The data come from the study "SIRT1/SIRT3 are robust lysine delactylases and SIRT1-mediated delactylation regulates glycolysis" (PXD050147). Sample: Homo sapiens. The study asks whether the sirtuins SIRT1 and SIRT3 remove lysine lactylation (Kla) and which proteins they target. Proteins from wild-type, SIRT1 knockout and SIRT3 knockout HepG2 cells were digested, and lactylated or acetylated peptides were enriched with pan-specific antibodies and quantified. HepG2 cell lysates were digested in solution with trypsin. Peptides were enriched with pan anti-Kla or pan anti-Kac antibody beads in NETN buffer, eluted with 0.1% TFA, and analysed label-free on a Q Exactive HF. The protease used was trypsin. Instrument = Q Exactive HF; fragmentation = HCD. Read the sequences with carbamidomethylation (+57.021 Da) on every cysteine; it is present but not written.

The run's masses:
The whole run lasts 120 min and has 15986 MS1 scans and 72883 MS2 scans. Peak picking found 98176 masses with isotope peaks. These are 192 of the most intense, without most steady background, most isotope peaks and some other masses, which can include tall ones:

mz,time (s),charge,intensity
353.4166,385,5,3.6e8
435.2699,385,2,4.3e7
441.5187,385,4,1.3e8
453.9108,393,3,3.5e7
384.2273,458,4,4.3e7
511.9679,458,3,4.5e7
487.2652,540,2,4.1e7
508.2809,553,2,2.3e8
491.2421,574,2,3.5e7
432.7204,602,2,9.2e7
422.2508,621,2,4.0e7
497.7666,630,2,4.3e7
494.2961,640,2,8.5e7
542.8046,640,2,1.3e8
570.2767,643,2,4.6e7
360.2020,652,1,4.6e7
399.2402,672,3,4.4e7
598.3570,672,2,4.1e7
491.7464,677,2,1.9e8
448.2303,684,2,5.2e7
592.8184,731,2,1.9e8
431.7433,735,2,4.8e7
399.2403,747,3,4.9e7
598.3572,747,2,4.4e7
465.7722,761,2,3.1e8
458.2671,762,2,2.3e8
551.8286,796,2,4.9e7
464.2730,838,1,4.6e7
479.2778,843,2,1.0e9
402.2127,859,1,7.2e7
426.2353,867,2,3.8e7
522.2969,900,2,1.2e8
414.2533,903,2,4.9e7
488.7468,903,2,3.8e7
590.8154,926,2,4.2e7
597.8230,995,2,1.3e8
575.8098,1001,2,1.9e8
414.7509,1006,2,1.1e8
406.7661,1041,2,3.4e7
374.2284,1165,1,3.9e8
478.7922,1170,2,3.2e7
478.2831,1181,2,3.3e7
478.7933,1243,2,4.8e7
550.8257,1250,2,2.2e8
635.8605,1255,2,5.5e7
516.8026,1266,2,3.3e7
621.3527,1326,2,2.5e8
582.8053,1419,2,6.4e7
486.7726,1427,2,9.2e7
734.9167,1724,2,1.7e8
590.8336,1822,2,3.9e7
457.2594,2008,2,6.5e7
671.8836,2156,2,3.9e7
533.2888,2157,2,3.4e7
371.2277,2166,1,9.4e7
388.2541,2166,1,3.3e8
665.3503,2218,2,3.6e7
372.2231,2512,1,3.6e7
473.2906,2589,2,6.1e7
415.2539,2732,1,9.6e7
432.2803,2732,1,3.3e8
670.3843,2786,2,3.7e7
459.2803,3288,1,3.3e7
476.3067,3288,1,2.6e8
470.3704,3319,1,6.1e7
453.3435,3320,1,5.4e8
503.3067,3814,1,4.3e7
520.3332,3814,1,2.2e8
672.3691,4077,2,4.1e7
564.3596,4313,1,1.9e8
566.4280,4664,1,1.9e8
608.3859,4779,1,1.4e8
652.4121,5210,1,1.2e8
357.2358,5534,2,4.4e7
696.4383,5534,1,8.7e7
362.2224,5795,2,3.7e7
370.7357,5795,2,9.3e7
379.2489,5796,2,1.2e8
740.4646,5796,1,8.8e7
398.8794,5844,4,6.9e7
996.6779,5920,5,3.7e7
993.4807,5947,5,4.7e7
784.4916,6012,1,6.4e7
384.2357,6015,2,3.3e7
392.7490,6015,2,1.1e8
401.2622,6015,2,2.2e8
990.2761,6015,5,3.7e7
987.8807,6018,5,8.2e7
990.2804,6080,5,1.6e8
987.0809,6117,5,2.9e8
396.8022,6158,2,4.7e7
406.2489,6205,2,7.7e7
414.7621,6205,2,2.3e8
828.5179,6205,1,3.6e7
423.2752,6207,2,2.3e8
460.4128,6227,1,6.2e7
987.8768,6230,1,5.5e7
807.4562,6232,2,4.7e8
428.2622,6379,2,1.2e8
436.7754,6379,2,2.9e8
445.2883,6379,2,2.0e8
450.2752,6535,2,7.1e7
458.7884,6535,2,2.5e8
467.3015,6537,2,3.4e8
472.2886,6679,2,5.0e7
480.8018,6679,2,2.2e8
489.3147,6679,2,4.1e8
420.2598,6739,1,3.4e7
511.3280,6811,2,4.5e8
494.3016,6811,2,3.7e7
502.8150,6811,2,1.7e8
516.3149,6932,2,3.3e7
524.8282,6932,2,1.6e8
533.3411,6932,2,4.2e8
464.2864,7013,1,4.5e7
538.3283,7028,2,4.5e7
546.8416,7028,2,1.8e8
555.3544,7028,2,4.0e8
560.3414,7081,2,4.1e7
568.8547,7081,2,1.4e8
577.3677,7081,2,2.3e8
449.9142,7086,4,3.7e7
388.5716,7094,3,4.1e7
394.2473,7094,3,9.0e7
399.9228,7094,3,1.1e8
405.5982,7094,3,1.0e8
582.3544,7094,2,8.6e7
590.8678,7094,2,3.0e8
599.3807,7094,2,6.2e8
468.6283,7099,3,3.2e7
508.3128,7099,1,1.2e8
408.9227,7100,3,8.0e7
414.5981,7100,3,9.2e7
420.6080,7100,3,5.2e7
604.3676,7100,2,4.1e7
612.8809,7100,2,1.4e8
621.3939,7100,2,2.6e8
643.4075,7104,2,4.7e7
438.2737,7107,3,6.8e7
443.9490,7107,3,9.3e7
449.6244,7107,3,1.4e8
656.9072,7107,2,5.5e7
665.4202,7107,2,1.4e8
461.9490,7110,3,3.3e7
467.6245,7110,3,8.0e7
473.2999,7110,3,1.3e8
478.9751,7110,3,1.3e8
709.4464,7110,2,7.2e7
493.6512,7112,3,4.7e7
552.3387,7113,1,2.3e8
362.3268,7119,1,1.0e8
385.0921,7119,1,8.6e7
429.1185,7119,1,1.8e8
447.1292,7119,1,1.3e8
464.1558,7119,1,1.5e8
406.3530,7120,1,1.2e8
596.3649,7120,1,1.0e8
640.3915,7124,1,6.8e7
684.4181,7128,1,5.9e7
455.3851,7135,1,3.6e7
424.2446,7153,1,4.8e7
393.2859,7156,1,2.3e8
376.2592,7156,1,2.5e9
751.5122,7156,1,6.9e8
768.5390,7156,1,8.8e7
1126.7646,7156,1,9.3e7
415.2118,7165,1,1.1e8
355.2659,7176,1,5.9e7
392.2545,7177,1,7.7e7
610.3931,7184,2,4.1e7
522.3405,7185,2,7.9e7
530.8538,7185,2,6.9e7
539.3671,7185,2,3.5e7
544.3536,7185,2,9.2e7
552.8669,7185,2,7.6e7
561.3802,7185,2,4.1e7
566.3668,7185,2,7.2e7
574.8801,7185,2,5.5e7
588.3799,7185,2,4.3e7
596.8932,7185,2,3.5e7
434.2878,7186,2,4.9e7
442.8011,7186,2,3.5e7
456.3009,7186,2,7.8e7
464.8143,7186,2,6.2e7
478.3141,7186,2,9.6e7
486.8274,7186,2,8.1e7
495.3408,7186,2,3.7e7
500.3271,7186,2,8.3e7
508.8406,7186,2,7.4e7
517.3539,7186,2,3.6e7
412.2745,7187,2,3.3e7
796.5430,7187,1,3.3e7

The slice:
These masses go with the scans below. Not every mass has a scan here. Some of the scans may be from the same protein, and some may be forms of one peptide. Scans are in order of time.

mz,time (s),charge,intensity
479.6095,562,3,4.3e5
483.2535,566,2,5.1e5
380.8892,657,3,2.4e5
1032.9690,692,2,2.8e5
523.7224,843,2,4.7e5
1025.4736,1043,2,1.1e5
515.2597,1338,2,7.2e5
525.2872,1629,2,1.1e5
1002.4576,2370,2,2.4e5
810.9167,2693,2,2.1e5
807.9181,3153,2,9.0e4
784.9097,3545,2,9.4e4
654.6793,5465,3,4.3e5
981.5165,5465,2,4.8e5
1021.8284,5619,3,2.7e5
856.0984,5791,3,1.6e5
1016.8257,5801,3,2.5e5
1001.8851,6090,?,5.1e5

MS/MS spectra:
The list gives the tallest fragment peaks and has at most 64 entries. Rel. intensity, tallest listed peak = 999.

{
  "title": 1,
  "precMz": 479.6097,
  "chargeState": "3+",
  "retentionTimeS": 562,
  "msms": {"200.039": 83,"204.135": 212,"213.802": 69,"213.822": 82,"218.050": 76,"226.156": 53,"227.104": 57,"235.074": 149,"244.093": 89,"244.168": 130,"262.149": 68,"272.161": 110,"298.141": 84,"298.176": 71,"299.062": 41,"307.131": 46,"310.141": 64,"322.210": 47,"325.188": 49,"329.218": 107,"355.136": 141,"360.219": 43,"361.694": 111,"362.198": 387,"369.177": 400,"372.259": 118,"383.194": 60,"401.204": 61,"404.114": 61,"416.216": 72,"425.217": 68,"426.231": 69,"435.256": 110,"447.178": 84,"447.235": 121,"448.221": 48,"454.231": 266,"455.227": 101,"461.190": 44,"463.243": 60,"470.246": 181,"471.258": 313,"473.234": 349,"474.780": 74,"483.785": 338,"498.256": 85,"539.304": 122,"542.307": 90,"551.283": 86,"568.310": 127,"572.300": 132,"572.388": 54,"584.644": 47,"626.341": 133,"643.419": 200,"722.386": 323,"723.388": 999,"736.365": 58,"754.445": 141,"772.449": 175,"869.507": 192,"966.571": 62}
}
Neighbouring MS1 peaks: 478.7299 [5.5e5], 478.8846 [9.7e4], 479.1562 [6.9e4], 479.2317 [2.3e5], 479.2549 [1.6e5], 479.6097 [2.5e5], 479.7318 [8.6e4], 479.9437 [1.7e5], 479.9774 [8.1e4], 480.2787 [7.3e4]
Peak labels: 244.168 is y2, 372.259 is y3, 572.388 is y4, 643.419 is y5, 322.210 is y5++, 772.449 is y6, 869.507 is y7, 435.256 is y7++, 966.571 is y8, 483.785 is y8++, 471.258 is b4, 568.310 is b5, 226.156 is y2-H2O, 754.445 is y6-H2O, 474.780 is y8-H2O++, 539.304 is y9-NH3++, 325.188 is b3-H2O, 454.231 is b4-NH3, 551.283 is b5-NH3, 298.141 is internal-PEA, 383.194 is internal-EAK(lac)-H2O, 401.204 is internal-EAK(lac), 498.256 is internal-PEAK(lac)
Top candidate: KVDQPPEAK(lac)KPK
Probability: 0.70
Other candidates: none close

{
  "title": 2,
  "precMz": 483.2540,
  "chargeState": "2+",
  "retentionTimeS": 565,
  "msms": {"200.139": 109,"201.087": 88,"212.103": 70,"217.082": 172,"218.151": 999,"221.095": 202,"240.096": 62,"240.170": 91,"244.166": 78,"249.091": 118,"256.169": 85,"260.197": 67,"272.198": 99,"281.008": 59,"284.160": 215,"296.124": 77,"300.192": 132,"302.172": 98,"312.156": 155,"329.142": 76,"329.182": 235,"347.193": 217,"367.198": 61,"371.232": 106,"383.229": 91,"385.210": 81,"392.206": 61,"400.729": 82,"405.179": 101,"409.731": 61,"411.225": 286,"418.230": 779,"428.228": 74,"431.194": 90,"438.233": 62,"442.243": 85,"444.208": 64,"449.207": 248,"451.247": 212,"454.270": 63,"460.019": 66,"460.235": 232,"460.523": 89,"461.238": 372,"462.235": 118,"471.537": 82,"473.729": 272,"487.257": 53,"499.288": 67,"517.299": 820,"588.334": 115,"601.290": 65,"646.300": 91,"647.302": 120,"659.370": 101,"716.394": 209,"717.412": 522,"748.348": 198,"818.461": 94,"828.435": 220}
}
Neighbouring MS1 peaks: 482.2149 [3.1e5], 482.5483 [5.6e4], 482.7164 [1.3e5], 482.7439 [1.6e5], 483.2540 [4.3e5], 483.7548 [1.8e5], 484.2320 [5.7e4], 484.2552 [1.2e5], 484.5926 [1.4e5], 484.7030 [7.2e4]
Peak labels: 218.151 is y2, 347.193 is y3, 418.230 is y4, 517.299 is y5, 717.412 is y6, 818.461 is y7, 409.731 is y7++, 249.091 is b2, 449.207 is b3, 748.348 is b6, 200.139 is y2-H2O, 329.182 is y3-H2O, 499.288 is y5-H2O, 400.729 is y7-H2O++, 385.210 is b3-CH4SO, 431.194 is b3-H2O, 221.095 is a2, 201.087 is internal-AE, 272.198 is internal-K(lac)V-CO, 284.160 is internal-TK(lac)-H2O, 300.192 is internal-K(lac)V, 302.172 is internal-TK(lac), 371.232 is internal-K(lac)VA
Top candidate: M(ox)TK(lac)VAEAK
Probability: 0.75
Other candidates: none close

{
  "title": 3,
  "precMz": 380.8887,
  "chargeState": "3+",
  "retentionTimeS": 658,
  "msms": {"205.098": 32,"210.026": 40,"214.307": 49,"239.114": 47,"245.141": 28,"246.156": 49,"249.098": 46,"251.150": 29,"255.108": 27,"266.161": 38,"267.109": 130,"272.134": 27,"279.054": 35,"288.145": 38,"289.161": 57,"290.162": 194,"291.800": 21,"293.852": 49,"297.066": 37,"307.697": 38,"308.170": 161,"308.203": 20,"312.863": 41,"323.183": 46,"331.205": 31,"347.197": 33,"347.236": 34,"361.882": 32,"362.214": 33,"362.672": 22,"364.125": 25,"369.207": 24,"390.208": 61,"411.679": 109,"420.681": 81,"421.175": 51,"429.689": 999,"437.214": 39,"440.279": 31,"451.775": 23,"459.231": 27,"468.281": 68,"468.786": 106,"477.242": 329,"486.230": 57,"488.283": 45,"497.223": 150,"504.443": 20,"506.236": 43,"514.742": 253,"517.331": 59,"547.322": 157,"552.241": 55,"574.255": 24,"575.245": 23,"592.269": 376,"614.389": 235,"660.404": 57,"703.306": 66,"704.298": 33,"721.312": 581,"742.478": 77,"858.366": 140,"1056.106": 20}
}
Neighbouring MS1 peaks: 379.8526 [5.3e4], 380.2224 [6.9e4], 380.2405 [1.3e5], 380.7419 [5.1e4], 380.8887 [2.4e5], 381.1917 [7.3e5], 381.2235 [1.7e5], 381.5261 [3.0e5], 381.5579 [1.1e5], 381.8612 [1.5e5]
Peak labels: 347.236 is y2, 517.331 is y4, 614.389 is y5, 307.697 is y5++, 742.478 is y6, 440.279 is y7++, 293.852 is y7+++, 468.786 is y8++, 361.882 is y9+++, 205.098 is b2, 362.214 is y9+++ 13C
Top candidate: GFGHKPGLK(lac)K
Probability: 0.35
Other candidates: none close

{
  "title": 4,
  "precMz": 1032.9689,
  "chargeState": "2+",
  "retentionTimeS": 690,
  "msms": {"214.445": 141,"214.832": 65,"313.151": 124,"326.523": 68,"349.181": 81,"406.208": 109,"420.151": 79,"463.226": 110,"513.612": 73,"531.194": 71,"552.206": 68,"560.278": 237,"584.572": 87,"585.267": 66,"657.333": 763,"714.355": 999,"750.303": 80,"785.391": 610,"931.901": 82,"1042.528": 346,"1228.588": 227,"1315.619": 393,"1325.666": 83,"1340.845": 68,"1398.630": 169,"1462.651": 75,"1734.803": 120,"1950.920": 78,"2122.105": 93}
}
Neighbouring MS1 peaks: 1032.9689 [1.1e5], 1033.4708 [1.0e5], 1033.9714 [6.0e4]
Peak labels: 349.181 is y3, 406.208 is y4, 463.226 is y5, 560.278 is y6, 657.333 is y7, 714.355 is y8, 785.391 is y9, 1042.528 is y11, 1228.588 is y13, 1315.619 is y14, 1462.651 is y15, 1734.803 is y18, 931.901 is y19++, 750.303 is b7, 313.151 is b3-H2O, 585.267 is b6-H2O, 420.151 is internal-SGQM(ox)
Top candidate: TTQSGQM(ox)SGEGK(lac)AGPPGGSSR
Probability: 0.75
Other candidates: none close

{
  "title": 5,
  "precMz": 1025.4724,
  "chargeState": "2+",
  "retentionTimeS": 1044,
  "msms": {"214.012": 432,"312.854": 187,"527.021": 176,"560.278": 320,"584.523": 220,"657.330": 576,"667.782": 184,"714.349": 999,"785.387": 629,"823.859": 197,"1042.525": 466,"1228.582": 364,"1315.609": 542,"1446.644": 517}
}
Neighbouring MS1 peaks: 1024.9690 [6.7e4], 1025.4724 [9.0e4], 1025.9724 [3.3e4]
Peak labels: 560.278 is y6, 657.330 is y7, 714.349 is y8, 785.387 is y9, 1042.525 is y11, 1228.582 is y13, 1315.609 is y14, 1446.644 is y15
Top candidate: TTQSGQMSGEGK(lac)AGPPGGSSR isolated at M+1
Probability: 0.40
Other candidates: none close

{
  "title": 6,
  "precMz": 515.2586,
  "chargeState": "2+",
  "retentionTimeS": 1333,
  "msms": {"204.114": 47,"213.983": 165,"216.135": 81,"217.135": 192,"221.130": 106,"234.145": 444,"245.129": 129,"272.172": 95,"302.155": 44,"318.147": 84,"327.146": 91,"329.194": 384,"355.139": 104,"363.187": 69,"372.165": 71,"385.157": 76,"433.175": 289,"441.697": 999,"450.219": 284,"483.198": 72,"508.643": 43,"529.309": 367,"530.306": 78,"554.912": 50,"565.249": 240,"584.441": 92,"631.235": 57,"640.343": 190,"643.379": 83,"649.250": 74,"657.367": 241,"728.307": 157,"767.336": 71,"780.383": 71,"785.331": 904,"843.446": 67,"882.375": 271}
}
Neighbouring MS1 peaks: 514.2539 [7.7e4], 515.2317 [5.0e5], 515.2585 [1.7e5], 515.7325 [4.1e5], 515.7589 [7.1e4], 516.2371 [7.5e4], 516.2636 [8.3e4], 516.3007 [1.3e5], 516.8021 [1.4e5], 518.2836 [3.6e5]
Peak labels: 272.172 is y2, 329.194 is y3, 529.309 is y4, 657.367 is y5, 843.446 is y6, 640.343 is y5-NH3, 355.139 is b3-H2O, 483.198 is b4-H2O, 372.165 is internal-GWQ
Top candidate: EGWQK(lac)GPR
Probability: 0.90
Other candidates: none close

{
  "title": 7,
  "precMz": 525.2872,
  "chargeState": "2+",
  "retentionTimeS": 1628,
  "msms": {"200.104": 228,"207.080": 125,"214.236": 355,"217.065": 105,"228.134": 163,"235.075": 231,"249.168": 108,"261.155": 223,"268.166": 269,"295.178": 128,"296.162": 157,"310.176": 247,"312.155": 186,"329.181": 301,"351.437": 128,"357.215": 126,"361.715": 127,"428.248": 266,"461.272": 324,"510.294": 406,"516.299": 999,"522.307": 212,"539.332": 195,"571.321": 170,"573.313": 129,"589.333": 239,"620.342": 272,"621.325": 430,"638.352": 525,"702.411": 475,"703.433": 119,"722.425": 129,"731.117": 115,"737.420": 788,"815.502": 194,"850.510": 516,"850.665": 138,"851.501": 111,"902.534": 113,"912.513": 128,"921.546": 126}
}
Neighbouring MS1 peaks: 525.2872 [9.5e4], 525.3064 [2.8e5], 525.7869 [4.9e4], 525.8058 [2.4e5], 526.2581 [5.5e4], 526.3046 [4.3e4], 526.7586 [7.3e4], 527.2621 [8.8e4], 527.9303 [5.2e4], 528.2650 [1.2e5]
Peak labels: 261.155 is y3, 461.272 is y4, 589.333 is y5, 702.411 is y6, 815.502 is y7, 902.534 is y8, 235.075 is b2, 217.065 is b2-H2O, 207.080 is a2
Top candidate: M(ox)SILQK(lac)GGK
Probability: 0.75
Other candidates: none close

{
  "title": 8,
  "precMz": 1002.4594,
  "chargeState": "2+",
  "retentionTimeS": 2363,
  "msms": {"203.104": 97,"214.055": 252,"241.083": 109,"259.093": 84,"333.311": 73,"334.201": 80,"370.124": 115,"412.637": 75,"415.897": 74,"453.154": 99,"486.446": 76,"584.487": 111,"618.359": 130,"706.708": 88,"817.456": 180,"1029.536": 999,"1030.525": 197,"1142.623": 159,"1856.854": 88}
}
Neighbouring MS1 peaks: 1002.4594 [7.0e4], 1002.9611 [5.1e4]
Peak labels: 618.359 is y5, 817.456 is y7, 1029.536 is y9, 1142.623 is y10, 203.104 is a2, 241.083 is internal-EE-H2O, 259.093 is internal-EE
Top candidate: TEEEEEDLPDAQTAAK(lac)R
Probability: 0.35
Other candidates: none close

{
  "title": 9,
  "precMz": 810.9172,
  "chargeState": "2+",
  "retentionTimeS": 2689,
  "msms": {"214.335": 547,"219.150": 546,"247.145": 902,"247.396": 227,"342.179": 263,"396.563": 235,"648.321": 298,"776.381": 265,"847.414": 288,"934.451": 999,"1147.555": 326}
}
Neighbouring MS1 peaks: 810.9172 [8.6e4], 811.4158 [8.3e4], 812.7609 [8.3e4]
Peak labels: 648.321 is y5, 776.381 is y6, 847.414 is y7, 934.451 is y8, 1147.555 is y10, 247.145 is b2, 219.150 is a2, 342.179 is internal-VQN
Top candidate: FVVQNVSAQK(lac)DGEK
Probability: 0.35
Other candidates: none close

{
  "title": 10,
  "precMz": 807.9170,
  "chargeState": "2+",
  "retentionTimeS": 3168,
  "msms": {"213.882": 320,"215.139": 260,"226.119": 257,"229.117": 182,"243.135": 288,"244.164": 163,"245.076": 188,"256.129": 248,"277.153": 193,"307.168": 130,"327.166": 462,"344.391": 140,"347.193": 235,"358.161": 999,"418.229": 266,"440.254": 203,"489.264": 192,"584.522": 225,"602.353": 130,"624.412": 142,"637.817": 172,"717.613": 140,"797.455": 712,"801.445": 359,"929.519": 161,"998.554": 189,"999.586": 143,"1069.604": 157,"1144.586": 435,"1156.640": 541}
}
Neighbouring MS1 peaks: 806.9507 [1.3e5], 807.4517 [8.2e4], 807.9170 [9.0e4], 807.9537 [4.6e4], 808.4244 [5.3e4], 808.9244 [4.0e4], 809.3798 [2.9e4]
Peak labels: 347.193 is y3, 418.229 is y4, 489.264 is y5, 602.353 is y6, 801.445 is y8, 929.519 is y9, 1144.586 is y11, 243.135 is b2, 358.161 is b3, 215.139 is a2, 229.117 is internal-DL, 245.076 is internal-ED
Top candidate: IEDLSQQAQLAAAEK
Probability: 0.90
Other candidates: none close

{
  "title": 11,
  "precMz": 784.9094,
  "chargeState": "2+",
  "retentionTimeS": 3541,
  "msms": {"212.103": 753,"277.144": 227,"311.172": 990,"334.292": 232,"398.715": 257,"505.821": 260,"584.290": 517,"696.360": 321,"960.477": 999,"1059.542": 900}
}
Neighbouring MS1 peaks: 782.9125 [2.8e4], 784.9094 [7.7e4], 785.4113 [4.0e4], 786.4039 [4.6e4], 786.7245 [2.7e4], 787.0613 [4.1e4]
Peak labels: 696.360 is y5, 960.477 is y7, 1059.542 is y8, 212.103 is internal-PN, 311.172 is internal-PNV
Top candidate: GAAPNVVYTYTGK(lac)R
Probability: 0.35
Other candidates: none close

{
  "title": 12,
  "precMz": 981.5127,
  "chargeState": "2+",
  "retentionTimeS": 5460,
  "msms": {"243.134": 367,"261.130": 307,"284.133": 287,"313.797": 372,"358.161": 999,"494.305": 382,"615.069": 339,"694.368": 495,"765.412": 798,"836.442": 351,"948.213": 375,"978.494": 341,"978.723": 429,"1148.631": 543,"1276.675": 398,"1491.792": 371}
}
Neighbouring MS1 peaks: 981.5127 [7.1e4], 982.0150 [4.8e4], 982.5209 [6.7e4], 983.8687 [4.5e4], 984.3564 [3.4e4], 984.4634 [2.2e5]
Compared with scan 10, the neutral mass is about 347.19 Da heavier. The peaks in common include scan 10's b2 and b3. Moved by the same mass: scan 10's y3 to 694.368 (y5 here), y4 to 765.412 (y6 here), y5 to 836.442 (y7 here), y8 to 1148.631 (y10 here), y11 to 1491.792 (y13 here).
Peak labels: 494.305 is y3, 694.368 is y5, 765.412 is y6, 836.442 is y7, 1148.631 is y10, 1276.675 is y11, 1491.792 is y13, 243.134 is b2, 358.161 is b3
Top candidate: IEDLSQQAQLAAAEK(lac)FK
Probability: 0.70
Other candidates: IEDLSQQAQLAAAEKFK(lac), 0.05
The site of the modification is ambiguous.

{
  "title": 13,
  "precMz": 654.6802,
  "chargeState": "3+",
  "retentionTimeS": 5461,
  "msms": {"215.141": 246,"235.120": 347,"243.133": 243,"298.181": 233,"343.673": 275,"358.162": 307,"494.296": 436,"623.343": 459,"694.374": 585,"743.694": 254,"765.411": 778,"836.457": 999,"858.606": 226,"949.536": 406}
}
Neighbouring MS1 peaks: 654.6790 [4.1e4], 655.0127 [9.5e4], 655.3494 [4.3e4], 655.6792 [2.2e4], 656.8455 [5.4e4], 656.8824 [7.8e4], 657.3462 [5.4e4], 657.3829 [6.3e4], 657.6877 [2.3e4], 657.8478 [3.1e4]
Relative to scan 10, this peptide measures about 347.20 Da heavier. Shared peaks include that scan's b2 and b3. Moved by the same mass: that scan's y4 to 765.411 (y6 here), y5 to 836.457 (y7 here), y6 to 949.536 (y8 here).
Peak labels: 494.296 is y3, 623.343 is y4, 694.374 is y5, 765.411 is y6, 836.457 is y7, 949.536 is y8, 243.133 is b2, 358.162 is b3, 215.141 is a2
Top candidate: IEDLSQQAQLAAAEK(lac)FK
Probability: 0.75
Other candidates: none close

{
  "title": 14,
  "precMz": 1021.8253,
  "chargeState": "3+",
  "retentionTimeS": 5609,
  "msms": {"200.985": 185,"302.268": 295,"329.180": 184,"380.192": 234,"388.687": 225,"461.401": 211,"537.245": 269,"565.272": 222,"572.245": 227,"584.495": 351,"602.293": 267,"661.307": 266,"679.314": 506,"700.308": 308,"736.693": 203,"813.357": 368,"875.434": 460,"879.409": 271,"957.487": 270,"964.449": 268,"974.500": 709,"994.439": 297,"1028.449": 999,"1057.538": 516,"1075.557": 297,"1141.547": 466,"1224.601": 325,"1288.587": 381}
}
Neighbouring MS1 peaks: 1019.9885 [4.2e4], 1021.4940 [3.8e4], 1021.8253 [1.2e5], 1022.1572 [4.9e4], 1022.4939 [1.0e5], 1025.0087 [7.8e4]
Peak labels: 537.245 is y4, 813.357 is y6, 1028.449 is y8, 1141.547 is y9, 1288.587 is y10, 994.439 is y15++, 380.192 is b3, 565.272 is b5, 679.314 is b6, 388.687 is b7++, 875.434 is b8, 974.500 is b9, 1075.557 is b10, 964.449 is y8-CH4SO, 1224.601 is y10-CH4SO, 700.308 is y11-NH3++, 661.307 is b6-H2O, 957.487 is b9-NH3, 1057.538 is b10-H2O, 879.409 is b15-NH3++, 329.180 is internal-K(lac)Q, 572.245 is internal-PCNK(lac)
Top candidate: ELHGQNPVVTPCNK(lac)QFLSQFEM(ox)QSR isolated at M+1
Probability: 0.90
Other candidates: none close

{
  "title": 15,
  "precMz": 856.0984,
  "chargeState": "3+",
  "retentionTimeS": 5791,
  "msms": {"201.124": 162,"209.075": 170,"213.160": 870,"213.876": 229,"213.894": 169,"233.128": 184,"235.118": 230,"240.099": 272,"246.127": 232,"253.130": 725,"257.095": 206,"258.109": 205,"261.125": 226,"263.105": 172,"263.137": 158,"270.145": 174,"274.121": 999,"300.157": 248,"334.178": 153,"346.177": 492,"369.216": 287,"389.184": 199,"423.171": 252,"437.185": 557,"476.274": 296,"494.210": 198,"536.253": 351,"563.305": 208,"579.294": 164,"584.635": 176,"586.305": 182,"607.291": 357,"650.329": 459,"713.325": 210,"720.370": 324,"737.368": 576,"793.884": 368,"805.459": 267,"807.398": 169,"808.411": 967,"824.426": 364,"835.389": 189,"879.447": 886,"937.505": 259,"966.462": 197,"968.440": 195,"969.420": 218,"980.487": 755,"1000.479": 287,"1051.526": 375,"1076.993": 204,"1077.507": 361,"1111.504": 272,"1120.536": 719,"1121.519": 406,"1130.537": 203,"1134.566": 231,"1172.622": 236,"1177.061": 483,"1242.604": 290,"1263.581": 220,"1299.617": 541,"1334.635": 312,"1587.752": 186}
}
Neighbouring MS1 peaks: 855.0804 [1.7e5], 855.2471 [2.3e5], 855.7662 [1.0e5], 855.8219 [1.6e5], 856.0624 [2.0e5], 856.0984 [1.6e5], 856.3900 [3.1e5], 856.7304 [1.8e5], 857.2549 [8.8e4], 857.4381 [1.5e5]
Peak labels: 713.325 is y7, 1000.479 is y9, 1242.604 is y11, 1299.617 is y12, 1076.993 is y19++, 1120.536 is y20++, 1177.061 is y21++, 213.160 is b2, 389.184 is y4-NH3, 1111.504 is y10-H2O, 968.440 is y17-NH3++, 300.157 is internal-GIE
Top candidate: VLISSLQDCLHGIESK(lac)SYGSGSR isolated at M+1
Probability: 0.40
Other candidates: none close

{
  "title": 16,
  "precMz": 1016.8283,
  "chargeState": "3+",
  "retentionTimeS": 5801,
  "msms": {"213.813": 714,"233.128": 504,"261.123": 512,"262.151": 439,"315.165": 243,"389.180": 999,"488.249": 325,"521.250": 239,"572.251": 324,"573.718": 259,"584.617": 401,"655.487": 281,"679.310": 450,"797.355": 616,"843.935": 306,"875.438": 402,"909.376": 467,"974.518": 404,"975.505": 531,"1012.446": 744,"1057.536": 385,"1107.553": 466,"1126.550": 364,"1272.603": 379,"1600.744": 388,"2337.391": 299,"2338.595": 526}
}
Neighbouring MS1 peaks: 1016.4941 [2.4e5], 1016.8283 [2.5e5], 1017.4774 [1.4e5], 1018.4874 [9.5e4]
Peak labels: 262.151 is y2, 521.250 is y4, 797.355 is y6, 1012.446 is y8, 1272.603 is y10, 679.310 is b6, 875.438 is b8, 974.518 is b9, 1057.536 is b10-H2O, 572.251 is internal-PCNK(lac)
Top candidate: ELHGQNPVVTPCNK(lac)QFLSQFEMQSR isolated at M+2
Probability: 0.40
Other candidates: none close

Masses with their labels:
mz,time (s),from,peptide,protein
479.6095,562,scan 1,KVDQPPEAK(lac)KPK (uncertain),"HSPH1, if the peptide is right"
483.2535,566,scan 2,M(ox)TK(lac)VAEAK (uncertain),"DDX10, if the peptide is right"
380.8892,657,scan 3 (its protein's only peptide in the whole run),GFGHKPGLK(lac)K (only a guess),"ZNF746, if the peptide is right (rests on one peptide)"
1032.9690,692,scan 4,TTQSGQM(ox)SGEGK(lac)AGPPGGSSR (uncertain),"CPSF6, if the peptide is right"
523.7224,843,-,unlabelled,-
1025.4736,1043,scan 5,TTQSGQMSGEGK(lac)AGPPGGSSR isolated at M+1 (only a guess),"CPSF6, if the peptide is right"
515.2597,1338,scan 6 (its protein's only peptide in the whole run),EGWQK(lac)GPR,DAZAP1 (rests on one peptide)
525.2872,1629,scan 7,M(ox)SILQK(lac)GGK (uncertain),"DDX10, if the peptide is right"
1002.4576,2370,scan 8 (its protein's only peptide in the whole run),TEEEEEDLPDAQTAAK(lac)R (only a guess),"RGS10, if the peptide is right (rests on one peptide)"
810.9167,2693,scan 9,FVVQNVSAQK(lac)DGEK (only a guess),"HSPH1, if the peptide is right"
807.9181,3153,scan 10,IEDLSQQAQLAAAEK,NACA
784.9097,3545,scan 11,GAAPNVVYTYTGK(lac)R (only a guess),"CPSF6, if the peptide is right"
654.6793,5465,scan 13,IEDLSQQAQLAAAEK(lac)FK (uncertain),"NACA, if the peptide is right"
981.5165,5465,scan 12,IEDLSQQAQLAAAEK(lac)FK (uncertain),"NACA, if the peptide is right"
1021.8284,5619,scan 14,ELHGQNPVVTPCNK(lac)QFLSQFEM(ox)QSR isolated at M+1,CPSF6
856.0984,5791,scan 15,VLISSLQDCLHGIESK(lac)SYGSGSR isolated at M+1 (only a guess),"CPSF6, if the peptide is right"
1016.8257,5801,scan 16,ELHGQNPVVTPCNK(lac)QFLSQFEMQSR isolated at M+2 (only a guess),"CPSF6, if the peptide is right"
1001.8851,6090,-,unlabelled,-